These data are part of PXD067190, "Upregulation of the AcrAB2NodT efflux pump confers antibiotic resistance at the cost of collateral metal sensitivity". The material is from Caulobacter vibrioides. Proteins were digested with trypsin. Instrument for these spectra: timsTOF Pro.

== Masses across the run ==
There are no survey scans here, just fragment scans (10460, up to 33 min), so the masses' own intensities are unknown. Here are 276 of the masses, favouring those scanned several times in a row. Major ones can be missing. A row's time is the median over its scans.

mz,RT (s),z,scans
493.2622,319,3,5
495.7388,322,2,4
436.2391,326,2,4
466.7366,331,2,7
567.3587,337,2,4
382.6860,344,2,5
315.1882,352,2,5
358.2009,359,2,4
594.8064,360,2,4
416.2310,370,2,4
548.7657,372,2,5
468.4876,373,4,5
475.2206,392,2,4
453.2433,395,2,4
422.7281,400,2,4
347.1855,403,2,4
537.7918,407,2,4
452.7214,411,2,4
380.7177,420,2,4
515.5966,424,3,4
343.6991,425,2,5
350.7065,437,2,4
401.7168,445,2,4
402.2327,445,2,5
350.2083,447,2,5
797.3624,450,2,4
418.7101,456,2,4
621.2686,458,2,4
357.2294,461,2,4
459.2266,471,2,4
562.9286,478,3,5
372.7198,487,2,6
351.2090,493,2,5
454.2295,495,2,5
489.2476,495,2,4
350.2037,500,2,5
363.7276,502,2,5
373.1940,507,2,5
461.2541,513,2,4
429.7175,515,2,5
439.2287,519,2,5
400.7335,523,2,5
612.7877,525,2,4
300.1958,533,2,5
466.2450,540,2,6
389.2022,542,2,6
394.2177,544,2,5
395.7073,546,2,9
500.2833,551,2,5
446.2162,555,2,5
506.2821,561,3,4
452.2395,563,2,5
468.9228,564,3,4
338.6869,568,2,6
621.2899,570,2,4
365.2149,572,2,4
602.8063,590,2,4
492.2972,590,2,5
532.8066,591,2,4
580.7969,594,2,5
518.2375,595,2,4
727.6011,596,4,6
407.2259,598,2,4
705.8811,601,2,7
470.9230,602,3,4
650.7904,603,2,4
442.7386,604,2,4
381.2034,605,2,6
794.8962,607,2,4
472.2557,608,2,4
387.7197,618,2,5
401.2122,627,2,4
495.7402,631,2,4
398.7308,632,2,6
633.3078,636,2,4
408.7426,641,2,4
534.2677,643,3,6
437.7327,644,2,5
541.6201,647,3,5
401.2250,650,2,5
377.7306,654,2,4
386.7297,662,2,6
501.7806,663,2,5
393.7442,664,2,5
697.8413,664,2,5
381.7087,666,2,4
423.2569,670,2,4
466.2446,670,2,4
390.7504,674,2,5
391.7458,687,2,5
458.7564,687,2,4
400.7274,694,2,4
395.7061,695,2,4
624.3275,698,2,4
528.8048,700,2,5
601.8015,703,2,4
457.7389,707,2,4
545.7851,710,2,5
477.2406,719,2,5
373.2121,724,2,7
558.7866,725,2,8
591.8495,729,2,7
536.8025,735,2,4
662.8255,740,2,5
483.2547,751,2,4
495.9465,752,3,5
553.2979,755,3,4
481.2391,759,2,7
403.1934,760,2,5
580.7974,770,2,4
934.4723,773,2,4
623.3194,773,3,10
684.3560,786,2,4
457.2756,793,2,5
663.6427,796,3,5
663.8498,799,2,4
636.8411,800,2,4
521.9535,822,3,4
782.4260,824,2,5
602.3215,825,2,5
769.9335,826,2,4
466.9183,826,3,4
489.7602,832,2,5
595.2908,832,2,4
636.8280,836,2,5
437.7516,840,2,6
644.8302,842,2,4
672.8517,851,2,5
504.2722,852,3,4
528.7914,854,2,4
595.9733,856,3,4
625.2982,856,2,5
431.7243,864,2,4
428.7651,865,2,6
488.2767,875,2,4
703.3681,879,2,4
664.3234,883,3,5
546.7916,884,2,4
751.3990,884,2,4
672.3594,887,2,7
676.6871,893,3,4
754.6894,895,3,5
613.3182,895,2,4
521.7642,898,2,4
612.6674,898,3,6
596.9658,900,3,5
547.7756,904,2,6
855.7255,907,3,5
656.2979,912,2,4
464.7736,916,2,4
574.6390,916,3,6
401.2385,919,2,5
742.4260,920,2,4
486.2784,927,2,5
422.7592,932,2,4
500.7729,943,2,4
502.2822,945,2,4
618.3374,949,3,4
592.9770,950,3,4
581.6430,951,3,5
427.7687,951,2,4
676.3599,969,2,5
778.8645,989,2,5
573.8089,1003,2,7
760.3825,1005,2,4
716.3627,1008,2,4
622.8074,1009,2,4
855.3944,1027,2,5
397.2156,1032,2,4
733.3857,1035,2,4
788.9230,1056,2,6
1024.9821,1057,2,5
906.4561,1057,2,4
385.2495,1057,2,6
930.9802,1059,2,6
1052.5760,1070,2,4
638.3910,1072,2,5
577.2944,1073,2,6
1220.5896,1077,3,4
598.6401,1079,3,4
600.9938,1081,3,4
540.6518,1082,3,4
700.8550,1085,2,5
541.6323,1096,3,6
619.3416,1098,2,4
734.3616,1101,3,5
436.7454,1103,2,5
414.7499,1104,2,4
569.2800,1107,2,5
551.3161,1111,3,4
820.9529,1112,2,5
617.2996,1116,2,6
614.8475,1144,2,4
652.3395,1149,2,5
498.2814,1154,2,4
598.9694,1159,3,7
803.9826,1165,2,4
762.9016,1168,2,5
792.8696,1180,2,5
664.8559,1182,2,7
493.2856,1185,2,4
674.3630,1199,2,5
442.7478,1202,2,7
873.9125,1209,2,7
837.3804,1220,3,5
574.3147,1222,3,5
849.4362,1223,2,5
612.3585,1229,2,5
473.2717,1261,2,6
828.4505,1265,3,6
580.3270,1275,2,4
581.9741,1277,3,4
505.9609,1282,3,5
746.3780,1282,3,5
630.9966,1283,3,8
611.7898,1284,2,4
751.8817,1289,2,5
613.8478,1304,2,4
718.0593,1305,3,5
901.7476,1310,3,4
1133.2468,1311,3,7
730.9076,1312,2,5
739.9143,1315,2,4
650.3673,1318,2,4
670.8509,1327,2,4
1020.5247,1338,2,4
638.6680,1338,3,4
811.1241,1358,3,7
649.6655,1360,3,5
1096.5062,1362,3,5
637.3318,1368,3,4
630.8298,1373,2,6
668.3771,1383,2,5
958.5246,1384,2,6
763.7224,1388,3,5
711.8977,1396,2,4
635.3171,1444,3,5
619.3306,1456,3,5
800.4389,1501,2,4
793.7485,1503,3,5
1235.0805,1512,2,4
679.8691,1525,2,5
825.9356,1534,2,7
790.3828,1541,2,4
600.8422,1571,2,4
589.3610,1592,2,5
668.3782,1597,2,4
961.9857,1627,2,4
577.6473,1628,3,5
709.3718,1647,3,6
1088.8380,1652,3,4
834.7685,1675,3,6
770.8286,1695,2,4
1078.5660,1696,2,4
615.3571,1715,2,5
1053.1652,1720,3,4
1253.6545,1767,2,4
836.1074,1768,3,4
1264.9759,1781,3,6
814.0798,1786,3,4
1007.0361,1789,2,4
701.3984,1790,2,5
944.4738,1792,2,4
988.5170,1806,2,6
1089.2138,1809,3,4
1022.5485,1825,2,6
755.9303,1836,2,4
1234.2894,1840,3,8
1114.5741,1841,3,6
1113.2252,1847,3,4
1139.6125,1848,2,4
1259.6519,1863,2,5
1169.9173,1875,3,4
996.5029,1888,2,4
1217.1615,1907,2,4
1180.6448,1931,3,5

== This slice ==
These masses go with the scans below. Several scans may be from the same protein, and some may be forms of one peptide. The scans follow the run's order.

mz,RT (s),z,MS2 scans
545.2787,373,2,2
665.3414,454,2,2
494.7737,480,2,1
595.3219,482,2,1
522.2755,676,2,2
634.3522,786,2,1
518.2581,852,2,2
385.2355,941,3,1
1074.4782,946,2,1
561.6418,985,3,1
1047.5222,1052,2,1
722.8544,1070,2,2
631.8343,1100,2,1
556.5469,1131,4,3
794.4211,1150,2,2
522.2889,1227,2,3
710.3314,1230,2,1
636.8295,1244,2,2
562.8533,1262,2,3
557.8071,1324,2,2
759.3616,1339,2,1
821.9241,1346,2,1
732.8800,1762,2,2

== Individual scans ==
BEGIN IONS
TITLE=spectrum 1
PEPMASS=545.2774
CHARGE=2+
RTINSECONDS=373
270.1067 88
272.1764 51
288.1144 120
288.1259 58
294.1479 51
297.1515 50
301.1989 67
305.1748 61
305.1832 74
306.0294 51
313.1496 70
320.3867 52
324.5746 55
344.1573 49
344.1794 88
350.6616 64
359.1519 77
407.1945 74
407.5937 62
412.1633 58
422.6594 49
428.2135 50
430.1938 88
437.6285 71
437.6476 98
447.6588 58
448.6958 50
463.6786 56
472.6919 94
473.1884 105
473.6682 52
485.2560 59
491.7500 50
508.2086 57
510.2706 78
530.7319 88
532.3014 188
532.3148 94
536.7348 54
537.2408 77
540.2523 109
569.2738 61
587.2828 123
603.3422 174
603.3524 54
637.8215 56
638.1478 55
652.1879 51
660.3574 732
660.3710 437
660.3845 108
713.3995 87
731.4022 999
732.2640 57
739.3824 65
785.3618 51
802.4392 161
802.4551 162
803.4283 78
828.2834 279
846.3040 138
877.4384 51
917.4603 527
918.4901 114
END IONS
Rank 1: ATDAAGAVQTGK - 99%
From: Uncharacterized protein (CC_0600, Q9AAJ7)
Annotation: 305.1832 (y3) | 532.3148 (y5) | 603.3422 (y6) | 660.3710 (y7) | 731.4022 (y8) | 802.4392 (y9) | 917.4603 (y10) | 288.1144 (b3) | 359.1519 (b4) | 430.1938 (b5) | 713.3995 (y8-H2O) | 270.1067 (b3-H2O)

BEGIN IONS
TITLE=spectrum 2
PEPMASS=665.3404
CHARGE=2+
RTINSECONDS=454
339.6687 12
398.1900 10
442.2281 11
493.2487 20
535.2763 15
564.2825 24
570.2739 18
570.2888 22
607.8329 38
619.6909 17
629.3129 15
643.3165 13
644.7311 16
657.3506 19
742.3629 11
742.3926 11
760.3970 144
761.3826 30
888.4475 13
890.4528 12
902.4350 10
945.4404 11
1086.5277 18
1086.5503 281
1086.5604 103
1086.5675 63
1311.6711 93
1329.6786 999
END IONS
Rank 1: DKPTQPVAGGMTK - 99%
From: HlyD family secretion protein (CC_2092, Q9A6K1)
Annotation: 493.2487 (y5) | 564.2825 (y6) | 760.3970 (y8) | 888.4475 (y9) | 1086.5604 (y11) | 607.8329 (y12²⁺) | 442.2281 (b4) | 570.2888 (b5) | 742.3926 (y8-H2O) | 535.2763 (y11-NH3²⁺) | 1329.6786 (precursor)

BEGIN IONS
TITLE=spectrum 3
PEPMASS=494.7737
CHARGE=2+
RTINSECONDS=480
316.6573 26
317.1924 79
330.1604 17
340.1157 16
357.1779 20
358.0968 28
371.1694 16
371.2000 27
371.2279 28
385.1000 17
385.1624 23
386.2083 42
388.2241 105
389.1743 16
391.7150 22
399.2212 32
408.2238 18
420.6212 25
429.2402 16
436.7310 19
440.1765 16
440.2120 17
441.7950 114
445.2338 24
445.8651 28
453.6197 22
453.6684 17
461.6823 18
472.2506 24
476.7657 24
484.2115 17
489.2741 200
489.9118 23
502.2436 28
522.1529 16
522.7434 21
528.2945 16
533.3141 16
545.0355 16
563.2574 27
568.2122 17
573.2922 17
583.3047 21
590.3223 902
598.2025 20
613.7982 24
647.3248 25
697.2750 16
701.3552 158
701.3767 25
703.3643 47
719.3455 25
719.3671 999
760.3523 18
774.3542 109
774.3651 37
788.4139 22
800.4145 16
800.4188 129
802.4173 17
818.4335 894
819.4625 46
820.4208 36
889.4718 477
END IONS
Rank 1: VAVETTAAAR - 99%
From: Copper chaperone PCu(A)C (CC_3502, Q9A2Q4)
Annotation: 317.1924 (y3) | 388.2241 (y4) | 489.2741 (y5) | 590.3223 (y6) | 719.3671 (y7) | 818.4335 (y8) | 889.4718 (y9) | 445.2338 (y9²⁺) | 399.2212 (b4) | 371.2000 (y4-NH3) | 472.2506 (y5-NH3) | 573.2922 (y6-NH3) | 701.3552 (y7-H2O) | 800.4188 (y8-H2O) | 436.7310 (y9-NH3²⁺) | 583.3047 (b6-H2O) | 371.2279 (a4)

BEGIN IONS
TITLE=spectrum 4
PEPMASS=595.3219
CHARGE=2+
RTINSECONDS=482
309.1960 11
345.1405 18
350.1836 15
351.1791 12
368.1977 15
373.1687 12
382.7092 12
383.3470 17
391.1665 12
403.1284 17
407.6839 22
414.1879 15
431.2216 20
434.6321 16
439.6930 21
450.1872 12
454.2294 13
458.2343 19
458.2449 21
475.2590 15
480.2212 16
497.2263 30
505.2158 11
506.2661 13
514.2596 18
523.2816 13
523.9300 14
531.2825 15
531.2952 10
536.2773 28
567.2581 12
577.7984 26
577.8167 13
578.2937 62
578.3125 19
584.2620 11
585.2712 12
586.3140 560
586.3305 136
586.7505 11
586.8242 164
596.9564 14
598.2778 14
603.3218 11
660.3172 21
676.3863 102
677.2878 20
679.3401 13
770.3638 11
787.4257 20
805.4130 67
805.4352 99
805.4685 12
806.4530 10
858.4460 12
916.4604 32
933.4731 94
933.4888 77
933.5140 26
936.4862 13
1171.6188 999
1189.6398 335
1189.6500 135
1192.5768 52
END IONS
Rank 1: QKQESIESLK - 80%
From: Large ribosomal subunit protein uL10 (rplJ, P58060), if the peptide is right
Annotation: 676.3863 (y6) | 805.4352 (y7) | 933.4888 (y8) | 531.2952 (y9²⁺) | 514.2596 (b4) | 787.4257 (y7-H2O) | 916.4604 (y8-NH3) | 458.2449 (y8-H2O²⁺) | 584.2620 (b5-NH3) | 586.3140 (precursor-H2O²⁺) | 1189.6398 (precursor) | 345.1405 (internal QES)

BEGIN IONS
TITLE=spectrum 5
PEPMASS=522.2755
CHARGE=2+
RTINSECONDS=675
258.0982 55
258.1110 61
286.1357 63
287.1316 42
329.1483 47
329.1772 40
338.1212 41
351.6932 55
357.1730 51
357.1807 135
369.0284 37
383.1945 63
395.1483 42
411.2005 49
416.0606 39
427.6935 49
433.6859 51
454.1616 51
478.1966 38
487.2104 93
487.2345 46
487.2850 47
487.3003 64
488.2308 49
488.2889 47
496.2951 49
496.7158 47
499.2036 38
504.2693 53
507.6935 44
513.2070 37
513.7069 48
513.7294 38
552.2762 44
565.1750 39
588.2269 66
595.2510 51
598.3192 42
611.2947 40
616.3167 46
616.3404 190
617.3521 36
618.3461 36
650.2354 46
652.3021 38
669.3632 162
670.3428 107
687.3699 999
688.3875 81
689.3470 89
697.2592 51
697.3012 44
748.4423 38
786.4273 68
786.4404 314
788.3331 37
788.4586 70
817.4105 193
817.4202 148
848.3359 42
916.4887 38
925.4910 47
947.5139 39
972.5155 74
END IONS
Rank 1: AGEVAELAQR - 99%
From: Chemoreceptor zinc-binding domain-containing protein (CC_2882, Q9A4F2)
Annotation: 487.3003 (y4) | 616.3404 (y5) | 687.3699 (y6) | 786.4404 (y7) | 972.5155 (y9) | 258.1110 (b3) | 357.1807 (b4) | 670.3428 (b7) | 598.3192 (y5-H2O) | 669.3632 (y6-H2O)

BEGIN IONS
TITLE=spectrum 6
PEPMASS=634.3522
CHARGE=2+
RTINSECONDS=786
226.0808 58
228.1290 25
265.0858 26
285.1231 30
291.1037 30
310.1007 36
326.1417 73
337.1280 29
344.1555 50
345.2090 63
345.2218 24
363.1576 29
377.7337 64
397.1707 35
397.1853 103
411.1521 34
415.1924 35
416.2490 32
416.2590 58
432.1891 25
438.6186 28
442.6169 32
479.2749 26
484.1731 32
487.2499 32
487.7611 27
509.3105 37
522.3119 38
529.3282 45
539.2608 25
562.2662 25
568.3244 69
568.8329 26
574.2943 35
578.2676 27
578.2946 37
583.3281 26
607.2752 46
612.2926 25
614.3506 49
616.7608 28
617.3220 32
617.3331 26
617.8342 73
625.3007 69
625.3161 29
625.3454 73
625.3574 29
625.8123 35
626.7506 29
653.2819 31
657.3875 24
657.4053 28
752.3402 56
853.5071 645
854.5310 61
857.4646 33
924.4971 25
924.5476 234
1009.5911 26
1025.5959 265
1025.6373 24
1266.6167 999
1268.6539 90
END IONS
Rank 1: NQTAPVQLAPTK - 99%
From: TldD/PmbA family protein (CC_2823, Q9A4K8)
Annotation: 345.2090 (y3) | 416.2490 (y4) | 529.3282 (y5) | 657.3875 (y6) | 853.5071 (y8) | 924.5476 (y9) | 1025.5959 (y10) | 344.1555 (b3) | 415.1924 (b4) | 568.3244 (y11-H2O²⁺) | 226.0808 (b2-NH3) | 326.1417 (b3-H2O) | 397.1853 (b4-H2O) | 625.3454 (precursor-H2O²⁺)

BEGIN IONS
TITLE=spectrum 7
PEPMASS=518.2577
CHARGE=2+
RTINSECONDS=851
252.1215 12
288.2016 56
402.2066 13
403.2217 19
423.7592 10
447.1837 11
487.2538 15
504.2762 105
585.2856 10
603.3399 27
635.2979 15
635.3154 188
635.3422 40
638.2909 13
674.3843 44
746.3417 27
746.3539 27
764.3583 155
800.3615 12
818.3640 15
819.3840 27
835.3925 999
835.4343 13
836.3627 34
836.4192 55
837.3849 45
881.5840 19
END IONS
Rank 1: TVAEMTDLR - 99%
From: Large ribosomal subunit protein uL10 (rplJ, P58060)
Annotation: 288.2016 (y2) | 504.2762 (y4) | 635.3154 (y5) | 764.3583 (y6) | 835.3925 (y7) | 487.2538 (y4-NH3) | 746.3539 (y6-H2O) | 818.3640 (y7-NH3)

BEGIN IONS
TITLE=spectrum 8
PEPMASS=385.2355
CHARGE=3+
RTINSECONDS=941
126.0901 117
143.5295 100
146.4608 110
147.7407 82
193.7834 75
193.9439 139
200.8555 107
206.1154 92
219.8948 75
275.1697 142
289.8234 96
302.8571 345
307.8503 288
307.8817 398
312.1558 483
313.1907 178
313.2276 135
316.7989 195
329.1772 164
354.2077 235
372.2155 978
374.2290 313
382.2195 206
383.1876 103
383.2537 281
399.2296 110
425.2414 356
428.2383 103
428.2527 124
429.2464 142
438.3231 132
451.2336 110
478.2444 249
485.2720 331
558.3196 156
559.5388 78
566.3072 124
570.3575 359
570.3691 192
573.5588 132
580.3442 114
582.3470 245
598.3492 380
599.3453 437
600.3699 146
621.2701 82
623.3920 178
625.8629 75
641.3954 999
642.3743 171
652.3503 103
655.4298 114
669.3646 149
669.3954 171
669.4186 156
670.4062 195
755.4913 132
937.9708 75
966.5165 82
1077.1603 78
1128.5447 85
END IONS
Rank 1: KLADGLALPAGK - 90%
From: Copper chaperone PCu(A)C (CC_3502, Q9A2Q4)
Annotation: 275.1697 (y3) | 669.4186 (y7) | 313.2276 (b3) | 428.2527 (b4) | 485.2720 (b5) | 598.3492 (b6) | 669.3954 (b7) | 206.1154 (b4-NH3²⁺) | 580.3442 (b6-H2O) | 570.3575 (a6) | 641.3954 (a7)

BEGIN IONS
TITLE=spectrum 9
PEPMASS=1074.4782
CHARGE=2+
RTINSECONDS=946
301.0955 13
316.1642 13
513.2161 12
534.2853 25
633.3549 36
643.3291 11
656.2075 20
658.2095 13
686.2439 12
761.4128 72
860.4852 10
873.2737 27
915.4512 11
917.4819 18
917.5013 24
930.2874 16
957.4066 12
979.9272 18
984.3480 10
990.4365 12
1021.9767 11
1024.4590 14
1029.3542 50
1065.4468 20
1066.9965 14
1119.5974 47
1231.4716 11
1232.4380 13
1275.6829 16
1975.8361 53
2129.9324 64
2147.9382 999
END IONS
Rank 1: TAC(+57.02)YC(+57.02)GC(+57.02)GVTTGVGAVTNTAK - 99%
From: S-(hydroxymethyl)glutathione dehydrogenase (CA606_09880, A0A290MKU6)
Annotation: 534.2853 (y5) | 633.3549 (y6) | 761.4128 (y8) | 860.4852 (y9) | 917.5013 (y10) | 1119.5974 (y12) | 1275.6829 (y14) | 1975.8361 (y19) | 656.2075 (b5) | 873.2737 (b7) | 930.2874 (b8) | 1029.3542 (b9) | 979.9272 (y19-NH3²⁺) | 2147.9382 (precursor)

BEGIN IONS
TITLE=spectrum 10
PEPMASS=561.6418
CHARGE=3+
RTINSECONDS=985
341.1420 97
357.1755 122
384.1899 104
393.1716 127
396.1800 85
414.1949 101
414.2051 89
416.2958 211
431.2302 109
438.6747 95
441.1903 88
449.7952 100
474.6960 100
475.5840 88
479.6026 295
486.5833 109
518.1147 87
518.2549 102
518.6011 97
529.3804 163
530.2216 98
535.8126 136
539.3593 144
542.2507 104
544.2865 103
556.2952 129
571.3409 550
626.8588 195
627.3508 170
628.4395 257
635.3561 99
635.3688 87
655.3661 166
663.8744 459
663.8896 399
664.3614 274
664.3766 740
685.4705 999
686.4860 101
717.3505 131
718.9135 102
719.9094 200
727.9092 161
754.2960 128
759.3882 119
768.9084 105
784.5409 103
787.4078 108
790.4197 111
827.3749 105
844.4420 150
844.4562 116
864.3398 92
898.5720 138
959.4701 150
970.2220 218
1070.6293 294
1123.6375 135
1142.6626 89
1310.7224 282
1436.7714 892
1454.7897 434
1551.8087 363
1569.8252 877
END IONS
Rank 1: unknown

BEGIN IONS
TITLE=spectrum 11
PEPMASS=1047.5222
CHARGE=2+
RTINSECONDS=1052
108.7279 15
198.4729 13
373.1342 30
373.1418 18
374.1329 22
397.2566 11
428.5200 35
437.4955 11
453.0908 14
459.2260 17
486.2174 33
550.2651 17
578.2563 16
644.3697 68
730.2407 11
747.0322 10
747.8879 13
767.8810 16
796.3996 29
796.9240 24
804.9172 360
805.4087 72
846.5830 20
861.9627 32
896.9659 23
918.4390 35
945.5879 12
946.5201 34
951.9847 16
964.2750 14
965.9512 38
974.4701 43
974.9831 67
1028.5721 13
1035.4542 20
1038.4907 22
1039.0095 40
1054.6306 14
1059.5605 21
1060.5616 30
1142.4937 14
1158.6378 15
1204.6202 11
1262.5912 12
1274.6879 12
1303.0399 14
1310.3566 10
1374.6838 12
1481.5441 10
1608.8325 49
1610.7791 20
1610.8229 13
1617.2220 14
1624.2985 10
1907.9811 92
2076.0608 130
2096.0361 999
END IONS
Rank 1: ADDAIPHTDVLNSTAQGQLK - 90%
From: UPF0335 protein CC_3319 (CC_3319, Q9A385)
Annotation: 644.3697 (y6) | 1059.5605 (y10) | 1158.6378 (y11) | 1608.8325 (y15) | 804.9172 (y15²⁺) | 896.9659 (y17²⁺) | 1907.9811 (y18) | 373.1342 (b4) | 486.2174 (b5) | 1035.4542 (b10) | 1262.5912 (b12) | 974.4701 (b19²⁺) | 747.8879 (y14-NH3²⁺) | 796.3996 (y15-NH3²⁺) | 965.9512 (b19-NH3²⁺) | 1039.0095 (precursor-NH3²⁺)

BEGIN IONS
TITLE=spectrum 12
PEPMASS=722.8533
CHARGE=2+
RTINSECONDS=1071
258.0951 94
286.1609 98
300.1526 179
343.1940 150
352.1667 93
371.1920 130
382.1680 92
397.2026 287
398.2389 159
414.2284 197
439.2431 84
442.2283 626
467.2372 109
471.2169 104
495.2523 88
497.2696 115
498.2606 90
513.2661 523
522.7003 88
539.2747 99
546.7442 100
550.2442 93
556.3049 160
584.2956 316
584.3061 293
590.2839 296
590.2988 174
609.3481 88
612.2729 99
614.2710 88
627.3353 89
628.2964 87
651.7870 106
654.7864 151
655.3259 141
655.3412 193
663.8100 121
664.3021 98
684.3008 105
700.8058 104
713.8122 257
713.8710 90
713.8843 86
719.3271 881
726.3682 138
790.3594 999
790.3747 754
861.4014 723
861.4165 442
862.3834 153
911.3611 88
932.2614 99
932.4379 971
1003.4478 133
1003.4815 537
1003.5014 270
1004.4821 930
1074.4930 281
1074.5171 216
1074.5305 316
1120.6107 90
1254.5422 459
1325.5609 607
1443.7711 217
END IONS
Rank 1: AADLAAAAAEASDAAR - 90%
From: Polar localization protein TipN (CA606_03620, A0A2S1B7S6)
Annotation: 590.2839 (y6) | 719.3271 (y7) | 790.3747 (y8) | 861.4014 (y9) | 932.4379 (y10) | 1003.4815 (y11) | 1074.5171 (y12) | 371.1920 (b4) | 442.2283 (b5) | 513.2661 (b6) | 584.3061 (b7) | 655.3412 (b8) | 726.3682 (b9) | 495.2523 (b6-H2O) | 556.3049 (a7) | 300.1526 (internal ADL)

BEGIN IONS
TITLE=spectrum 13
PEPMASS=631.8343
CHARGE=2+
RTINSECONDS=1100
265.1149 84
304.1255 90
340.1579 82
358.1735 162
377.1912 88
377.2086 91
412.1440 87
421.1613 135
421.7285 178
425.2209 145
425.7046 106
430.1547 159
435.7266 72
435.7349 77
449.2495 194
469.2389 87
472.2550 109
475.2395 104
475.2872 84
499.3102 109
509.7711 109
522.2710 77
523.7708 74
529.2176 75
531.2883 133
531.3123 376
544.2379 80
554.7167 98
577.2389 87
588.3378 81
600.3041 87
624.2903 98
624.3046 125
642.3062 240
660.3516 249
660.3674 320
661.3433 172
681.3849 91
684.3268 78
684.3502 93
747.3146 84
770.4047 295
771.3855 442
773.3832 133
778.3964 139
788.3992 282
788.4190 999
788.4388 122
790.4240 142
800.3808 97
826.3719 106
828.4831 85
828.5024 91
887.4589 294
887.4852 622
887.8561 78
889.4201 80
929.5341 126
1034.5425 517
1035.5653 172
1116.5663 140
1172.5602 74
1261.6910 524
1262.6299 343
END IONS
Rank 1: EVFVQEGDIVK - 99%
From: HlyD family secretion protein (CC_2092, Q9A6K1)
Annotation: 531.3123 (y5) | 660.3516 (y6) | 788.4190 (y7) | 887.4852 (y8) | 1034.5425 (y9) | 1116.5663 (b10) | 770.4047 (y7-H2O) | 771.3855 (y7-NH3) | 435.7349 (y8-NH3²⁺) | 358.1735 (b3-H2O) | 430.1547 (internal QEGD)

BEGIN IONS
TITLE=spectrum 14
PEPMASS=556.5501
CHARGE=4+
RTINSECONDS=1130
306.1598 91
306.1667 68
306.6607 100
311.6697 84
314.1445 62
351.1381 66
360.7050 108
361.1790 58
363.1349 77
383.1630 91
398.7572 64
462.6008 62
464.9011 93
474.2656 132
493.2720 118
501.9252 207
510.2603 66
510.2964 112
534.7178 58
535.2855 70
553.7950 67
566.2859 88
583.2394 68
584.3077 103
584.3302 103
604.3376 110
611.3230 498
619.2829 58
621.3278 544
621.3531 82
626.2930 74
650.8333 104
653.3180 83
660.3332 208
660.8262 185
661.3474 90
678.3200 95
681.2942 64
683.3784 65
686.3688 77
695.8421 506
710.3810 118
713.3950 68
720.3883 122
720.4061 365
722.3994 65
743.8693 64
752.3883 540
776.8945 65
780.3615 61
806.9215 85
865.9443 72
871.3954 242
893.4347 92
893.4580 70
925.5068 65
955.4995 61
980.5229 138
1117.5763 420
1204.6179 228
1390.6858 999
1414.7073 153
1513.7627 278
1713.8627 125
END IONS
Rank 1: HIELQVIADSHGNVVHLGER - 90%
From: Biotin carboxylase (accC, A0A290MII2)
Annotation: 361.1790 (y3) | 474.2656 (y4) | 611.3230 (y5) | 306.1667 (y5²⁺) | 710.3810 (y6) | 980.5229 (y9) | 1117.5763 (y10) | 1204.6179 (y11) | 660.3332 (y12²⁺) | 1390.6858 (y13) | 695.8421 (y13²⁺) | 752.3883 (y14²⁺) | 501.9252 (y14³⁺) | 865.9443 (y16²⁺) | 493.2720 (b4) | 621.3278 (b5) | 720.4061 (b6) | 360.7050 (b6²⁺) | 553.7950 (b10²⁺) | 650.8333 (b12²⁺) | 1414.7073 (b13) | 1513.7627 (b14) | 806.9215 (b15²⁺) | 743.8693 (y14-NH3²⁺) | 1713.8627 (y16-NH3)

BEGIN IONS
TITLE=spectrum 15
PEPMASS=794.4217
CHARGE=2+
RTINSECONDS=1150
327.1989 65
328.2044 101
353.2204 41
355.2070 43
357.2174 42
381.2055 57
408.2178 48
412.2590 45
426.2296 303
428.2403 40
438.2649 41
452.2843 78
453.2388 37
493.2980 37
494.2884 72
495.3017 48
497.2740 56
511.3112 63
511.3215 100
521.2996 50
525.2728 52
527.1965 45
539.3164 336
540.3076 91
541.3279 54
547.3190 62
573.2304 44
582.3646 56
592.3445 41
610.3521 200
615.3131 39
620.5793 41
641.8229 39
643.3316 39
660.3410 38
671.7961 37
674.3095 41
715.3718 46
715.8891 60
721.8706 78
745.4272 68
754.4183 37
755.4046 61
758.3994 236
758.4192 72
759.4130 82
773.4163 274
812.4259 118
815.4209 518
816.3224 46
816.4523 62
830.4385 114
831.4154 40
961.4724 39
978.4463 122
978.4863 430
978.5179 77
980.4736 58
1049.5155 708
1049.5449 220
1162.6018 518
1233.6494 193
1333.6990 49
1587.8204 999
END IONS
Rank 1: TGPVAIAYGPDAVSAAK - 90%
From: Large ribosomal subunit protein uL10 (rplJ, P58060)
Annotation: 758.3994 (y8) | 815.4209 (y9) | 408.2178 (y9²⁺) | 978.4863 (y10) | 1049.5155 (y11) | 1162.6018 (y12) | 1233.6494 (y13) | 426.2296 (b5) | 539.3164 (b6) | 610.3521 (b7) | 773.4163 (b8) | 830.4385 (b9) | 643.3316 (y7-H2O) | 521.2996 (b6-H2O) | 592.3445 (b7-H2O) | 755.4046 (b8-H2O) | 812.4259 (b9-H2O) | 511.3215 (a6) | 1587.8204 (precursor) | 452.2843 (internal PVAIA)

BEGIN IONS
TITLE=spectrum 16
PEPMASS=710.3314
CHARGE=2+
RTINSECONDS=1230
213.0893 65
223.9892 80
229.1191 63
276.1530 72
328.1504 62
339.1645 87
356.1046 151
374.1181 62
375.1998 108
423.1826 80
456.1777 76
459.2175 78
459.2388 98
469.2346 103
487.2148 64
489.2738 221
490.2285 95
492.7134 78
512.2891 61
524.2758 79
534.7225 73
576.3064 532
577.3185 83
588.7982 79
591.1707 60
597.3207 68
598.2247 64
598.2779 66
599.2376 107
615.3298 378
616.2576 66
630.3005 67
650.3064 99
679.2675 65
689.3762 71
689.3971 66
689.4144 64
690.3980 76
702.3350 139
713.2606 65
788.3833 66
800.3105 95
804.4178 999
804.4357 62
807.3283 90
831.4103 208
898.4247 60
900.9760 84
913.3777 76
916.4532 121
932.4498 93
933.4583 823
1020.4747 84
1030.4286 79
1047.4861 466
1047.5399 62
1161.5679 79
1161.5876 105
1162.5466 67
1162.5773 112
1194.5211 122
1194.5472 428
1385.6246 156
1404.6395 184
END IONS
Rank 1: EEDLEDLSNSIR - 99%
From: Chromosome-partitioning protein ParB (parB, P0CAV8)
Annotation: 489.2738 (y4) | 576.3064 (y5) | 689.3971 (y6) | 804.4178 (y7) | 933.4583 (y8) | 1161.5679 (y10) | 374.1181 (b3) | 356.1046 (b3-H2O) | 713.2606 (b6-H2O) | 913.3777 (b8-H2O) | 1162.5773 (y10 M+1)

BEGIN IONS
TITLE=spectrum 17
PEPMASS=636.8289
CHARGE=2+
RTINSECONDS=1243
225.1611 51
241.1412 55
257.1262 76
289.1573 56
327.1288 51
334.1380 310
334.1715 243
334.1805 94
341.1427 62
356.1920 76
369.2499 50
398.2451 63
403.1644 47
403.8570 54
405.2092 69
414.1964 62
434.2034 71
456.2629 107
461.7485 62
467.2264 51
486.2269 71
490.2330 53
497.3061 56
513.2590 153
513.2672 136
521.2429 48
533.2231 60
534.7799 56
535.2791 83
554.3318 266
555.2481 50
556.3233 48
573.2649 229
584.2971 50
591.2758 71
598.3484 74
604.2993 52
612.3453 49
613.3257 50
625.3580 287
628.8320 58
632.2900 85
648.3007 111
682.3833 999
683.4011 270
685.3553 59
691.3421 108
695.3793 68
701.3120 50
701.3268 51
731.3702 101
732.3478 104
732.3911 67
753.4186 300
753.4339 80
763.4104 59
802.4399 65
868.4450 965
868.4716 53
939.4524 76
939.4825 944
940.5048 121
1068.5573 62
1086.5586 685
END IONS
Rank 1: SVFADAGAVVVTH - 99%
From: Large ribosomal subunit protein uL10 (rplJ, P58060)
Annotation: 257.1262 (y2) | 356.1920 (y3) | 554.3318 (y5) | 625.3580 (y6) | 682.3833 (y7) | 753.4186 (y8) | 868.4450 (y9) | 939.4825 (y10) | 1086.5586 (y11) | 334.1805 (b3) | 405.2092 (b4) | 591.2758 (b6) | 648.3007 (b7) | 1068.5573 (y11-H2O) | 534.7799 (y11-H2O²⁺) | 573.2649 (b6-H2O) | 701.3268 (b8-H2O) | 334.1380 (internal FAD) | 369.2499 (internal AVVV)

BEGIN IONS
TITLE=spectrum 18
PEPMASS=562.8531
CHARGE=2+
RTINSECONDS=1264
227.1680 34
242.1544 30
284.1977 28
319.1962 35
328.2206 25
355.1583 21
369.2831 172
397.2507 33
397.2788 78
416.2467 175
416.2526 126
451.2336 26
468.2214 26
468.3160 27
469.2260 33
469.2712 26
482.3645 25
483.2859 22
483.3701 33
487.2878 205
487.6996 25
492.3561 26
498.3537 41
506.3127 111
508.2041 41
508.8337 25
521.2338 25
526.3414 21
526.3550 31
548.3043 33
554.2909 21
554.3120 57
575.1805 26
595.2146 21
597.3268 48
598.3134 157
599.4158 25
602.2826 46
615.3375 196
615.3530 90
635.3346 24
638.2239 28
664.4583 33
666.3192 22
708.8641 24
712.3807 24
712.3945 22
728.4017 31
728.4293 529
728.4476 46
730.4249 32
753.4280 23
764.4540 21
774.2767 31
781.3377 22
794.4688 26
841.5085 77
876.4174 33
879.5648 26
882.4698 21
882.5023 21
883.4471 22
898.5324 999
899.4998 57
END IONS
Rank 1: LIGLIQAPATK - 99%
From: Large ribosomal subunit protein uL10 (rplJ, P58060)
Annotation: 319.1962 (y3) | 416.2526 (y4) | 487.2878 (y5) | 615.3530 (y6) | 728.4293 (y7) | 841.5085 (y8) | 898.5324 (y9) | 506.3127 (y10²⁺) | 284.1977 (b3) | 397.2788 (b4) | 469.2712 (y5-H2O) | 597.3268 (y6-H2O) | 598.3134 (y6-NH3) | 492.3561 (b5-H2O) | 369.2831 (a4)

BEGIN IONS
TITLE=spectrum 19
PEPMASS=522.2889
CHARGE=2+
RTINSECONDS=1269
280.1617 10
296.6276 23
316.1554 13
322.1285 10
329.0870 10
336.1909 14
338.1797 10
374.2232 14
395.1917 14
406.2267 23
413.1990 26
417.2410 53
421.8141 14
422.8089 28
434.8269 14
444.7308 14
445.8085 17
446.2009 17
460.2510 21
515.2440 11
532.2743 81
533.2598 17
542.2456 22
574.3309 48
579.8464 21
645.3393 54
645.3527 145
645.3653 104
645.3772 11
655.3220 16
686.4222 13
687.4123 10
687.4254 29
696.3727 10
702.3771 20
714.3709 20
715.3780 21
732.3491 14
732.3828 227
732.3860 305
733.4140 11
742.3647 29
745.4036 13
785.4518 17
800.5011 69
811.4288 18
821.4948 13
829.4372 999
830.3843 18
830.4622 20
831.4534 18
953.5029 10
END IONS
Rank 1: TLPSLDELR - 99%
From: Large ribosomal subunit protein uL10 (rplJ, P58060)
Annotation: 417.2410 (y3) | 532.2743 (y4) | 645.3527 (y5) | 732.3860 (y6) | 829.4372 (y7) | 515.2440 (y4-NH3) | 714.3709 (y6-H2O) | 811.4288 (y7-H2O) | 413.1990 (internal PSLD) | 542.2456 (internal PSLDE) | 655.3220 (internal PSLDEL)

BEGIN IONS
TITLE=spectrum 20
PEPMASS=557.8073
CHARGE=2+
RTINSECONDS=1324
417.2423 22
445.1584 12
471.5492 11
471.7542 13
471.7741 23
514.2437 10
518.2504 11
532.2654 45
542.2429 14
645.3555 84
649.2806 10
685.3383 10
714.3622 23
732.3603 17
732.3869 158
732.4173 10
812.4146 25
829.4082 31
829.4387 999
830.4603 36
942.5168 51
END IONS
Relative to scan 19, this peptide measures about 71.04 Da heavier. Shared peaks include that scan's y3, y4, y5, y6 and y7.
Rank 1: ATLPSLDELR - 99%
From: Large ribosomal subunit protein uL10 (rplJ, P58060)
Annotation: 417.2423 (y3) | 532.2654 (y4) | 645.3555 (y5) | 732.3869 (y6) | 829.4387 (y7) | 942.5168 (y8) | 471.7741 (y8²⁺) | 812.4146 (y7-NH3) | 542.2429 (internal PSLDE)

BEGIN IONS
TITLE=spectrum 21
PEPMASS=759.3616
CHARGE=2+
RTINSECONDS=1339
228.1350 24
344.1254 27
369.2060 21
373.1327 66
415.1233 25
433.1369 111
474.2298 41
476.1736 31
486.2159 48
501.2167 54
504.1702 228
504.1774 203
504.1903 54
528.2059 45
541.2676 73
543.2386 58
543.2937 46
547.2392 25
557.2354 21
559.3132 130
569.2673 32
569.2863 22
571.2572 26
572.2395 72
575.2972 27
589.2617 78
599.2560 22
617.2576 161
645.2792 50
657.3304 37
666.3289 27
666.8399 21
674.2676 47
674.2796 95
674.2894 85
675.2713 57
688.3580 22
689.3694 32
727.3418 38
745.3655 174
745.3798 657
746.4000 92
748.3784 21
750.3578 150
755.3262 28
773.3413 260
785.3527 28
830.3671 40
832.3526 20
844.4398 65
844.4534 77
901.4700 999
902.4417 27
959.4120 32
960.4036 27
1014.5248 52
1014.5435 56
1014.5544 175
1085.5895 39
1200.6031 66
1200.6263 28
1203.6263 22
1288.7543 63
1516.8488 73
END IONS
Rank 1: DAMDALGVGEGEVVR - 99%
From: Arginine N-succinyltransferase (CC_1606, Q9A7W3)
Annotation: 559.3132 (y5) | 688.3580 (y6) | 745.3798 (y7) | 844.4534 (y8) | 901.4700 (y9) | 1014.5544 (y10) | 1085.5895 (y11) | 543.2937 (y11²⁺) | 1200.6263 (y12) | 666.3289 (y13²⁺) | 433.1369 (b4) | 504.1774 (b5) | 617.2576 (b6) | 674.2796 (b7) | 773.3413 (b8) | 830.3671 (b9) | 959.4120 (b10) | 657.3304 (y13-H2O²⁺) | 415.1233 (b4-H2O) | 599.2560 (b6-H2O) | 755.3262 (b8-H2O) | 589.2617 (a6) | 750.3578 (precursor-H2O²⁺) | 373.1327 (internal GEGE)

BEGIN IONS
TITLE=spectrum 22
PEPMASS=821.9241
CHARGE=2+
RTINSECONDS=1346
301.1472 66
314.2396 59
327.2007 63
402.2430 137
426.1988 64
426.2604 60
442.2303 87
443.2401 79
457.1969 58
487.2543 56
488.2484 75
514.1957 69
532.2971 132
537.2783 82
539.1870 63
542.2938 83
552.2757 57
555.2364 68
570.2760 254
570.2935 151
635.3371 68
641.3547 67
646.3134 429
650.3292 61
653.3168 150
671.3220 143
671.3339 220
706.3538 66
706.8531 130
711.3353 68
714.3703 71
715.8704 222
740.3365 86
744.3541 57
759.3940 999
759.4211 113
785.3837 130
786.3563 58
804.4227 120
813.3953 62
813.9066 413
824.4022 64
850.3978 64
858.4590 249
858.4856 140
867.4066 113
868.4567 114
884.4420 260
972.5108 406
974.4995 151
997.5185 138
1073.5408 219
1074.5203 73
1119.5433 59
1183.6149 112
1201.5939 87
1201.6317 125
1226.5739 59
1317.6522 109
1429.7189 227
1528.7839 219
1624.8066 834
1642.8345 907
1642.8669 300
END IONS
Rank 1: GGVLDQTNVLDEAGVR - 99%
From: Large ribosomal subunit protein uL10 (rplJ, P58060)
Annotation: 402.2430 (y4) | 646.3134 (y6) | 759.3940 (y7) | 858.4590 (y8) | 972.5108 (y9) | 1073.5408 (y10) | 537.2783 (y10²⁺) | 1201.6317 (y11) | 1429.7189 (y13) | 1528.7839 (y14) | 327.2007 (b4) | 442.2303 (b5) | 570.2935 (b6) | 671.3339 (b7) | 785.3837 (b8) | 884.4420 (b9) | 997.5185 (b10) | 1183.6149 (y11-H2O) | 706.3538 (y13-H2O²⁺) | 706.8531 (y13-NH3²⁺) | 552.2757 (b6-H2O) | 653.3168 (b7-H2O) | 867.4066 (b9-NH3) | 542.2938 (a6) | 813.3953 (precursor-NH3²⁺) | 1642.8345 (precursor)

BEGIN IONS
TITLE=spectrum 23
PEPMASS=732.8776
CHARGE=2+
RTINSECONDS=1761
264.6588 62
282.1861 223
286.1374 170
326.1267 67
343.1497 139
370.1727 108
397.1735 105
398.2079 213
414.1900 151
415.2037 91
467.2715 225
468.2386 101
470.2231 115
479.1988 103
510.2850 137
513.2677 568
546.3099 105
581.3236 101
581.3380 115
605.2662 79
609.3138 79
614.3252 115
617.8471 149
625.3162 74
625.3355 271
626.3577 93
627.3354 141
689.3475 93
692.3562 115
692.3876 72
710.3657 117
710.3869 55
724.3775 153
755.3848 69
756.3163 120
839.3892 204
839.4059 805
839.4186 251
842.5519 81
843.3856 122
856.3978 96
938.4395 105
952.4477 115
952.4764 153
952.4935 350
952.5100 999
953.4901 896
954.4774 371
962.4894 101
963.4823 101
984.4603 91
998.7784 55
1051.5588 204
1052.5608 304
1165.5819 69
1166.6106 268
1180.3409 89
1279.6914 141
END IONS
Rank 1: ADLNVLEEALSYK - 99%
From: Chromosome-partitioning protein ParB (parB, P0CAV8)
Annotation: 510.2850 (y4) | 581.3236 (y5) | 710.3657 (y6) | 839.4186 (y7) | 952.4935 (y8) | 1051.5588 (y9) | 1165.5819 (y10) | 414.1900 (b4) | 513.2677 (b5) | 626.3577 (b6) | 755.3848 (b7) | 692.3562 (y6-H2O) | 468.2386 (y8-NH3²⁺) | 397.1735 (b4-NH3) | 609.3138 (b6-NH3) | 938.4395 (b9-NH3) | 724.3775 (precursor-NH3²⁺)

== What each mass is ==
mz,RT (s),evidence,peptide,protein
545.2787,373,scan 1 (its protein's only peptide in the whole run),ATDAAGAVQTGK,Uncharacterized protein (Q9AAJ7) (rests on one peptide)
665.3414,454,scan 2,DKPTQPVAGGMTK,HlyD family secretion protein (Q9A6K1)
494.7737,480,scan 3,VAVETTAAAR,Copper chaperone PCu(A)C (Q9A2Q4)
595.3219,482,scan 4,QKQESIESLK (uncertain),"rplJ, if the peptide is right"
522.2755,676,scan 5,AGEVAELAQR,Chemoreceptor zinc-binding domain-containing protein (Q9A4F2)
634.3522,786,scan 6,NQTAPVQLAPTK,TldD/PmbA family protein (Q9A4K8)
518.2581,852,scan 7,TVAEMTDLR,rplJ
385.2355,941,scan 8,KLADGLALPAGK,Copper chaperone PCu(A)C (Q9A2Q4)
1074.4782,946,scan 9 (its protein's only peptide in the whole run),TAC(+57.02)YC(+57.02)GC(+57.02)GVTTGVGAVTNTAK,S-(hydroxymethyl)glutathione dehydrogenase (A0A290MKU6) (rests on one peptide)
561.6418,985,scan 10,no label,-
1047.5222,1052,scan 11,ADDAIPHTDVLNSTAQGQLK,CC_3319
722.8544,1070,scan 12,AADLAAAAAEASDAAR,Polar localization protein TipN (A0A2S1B7S6)
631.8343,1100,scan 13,EVFVQEGDIVK,HlyD family secretion protein (Q9A6K1)
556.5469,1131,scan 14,HIELQVIADSHGNVVHLGER,accC
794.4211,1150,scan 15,TGPVAIAYGPDAVSAAK,rplJ
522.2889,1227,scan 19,TLPSLDELR,rplJ
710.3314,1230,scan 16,EEDLEDLSNSIR,parB
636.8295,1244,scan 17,SVFADAGAVVVTH,rplJ
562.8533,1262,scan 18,LIGLIQAPATK,rplJ
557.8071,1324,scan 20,ATLPSLDELR,rplJ
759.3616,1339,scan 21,DAMDALGVGEGEVVR,Arginine N-succinyltransferase (Q9A7W3)
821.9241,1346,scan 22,GGVLDQTNVLDEAGVR,rplJ
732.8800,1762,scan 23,ADLNVLEEALSYK,parB

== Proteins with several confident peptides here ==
- Scans 2 and 13: 2 peptides of HlyD family secretion protein (CC_2092, Q9A6K1). These scans cover residues 77-87 and 320-332 of its 334 residues.
- Scans 3 and 8: 2 peptides of Copper chaperone PCu(A)C (CC_3502, Q9A2Q4). These scans cover residues 57-66 and 83-94 of its 151 residues.
- Scans 7, 15, 17, 18, 19, 20 and 22: 7 peptides of Large ribosomal subunit protein uL10 (rplJ, P58060). These scans cover residues 15-27, 32-40, 75-91, 107-122, 125-134 and 137-147 of its 172 residues. Scan 4 may belong here too.
- Scans 16 and 23: 2 peptides of Chromosome-partitioning protein ParB (parB, P0CAV8). These scans cover residues 65-76 and 140-152 of its 304 residues.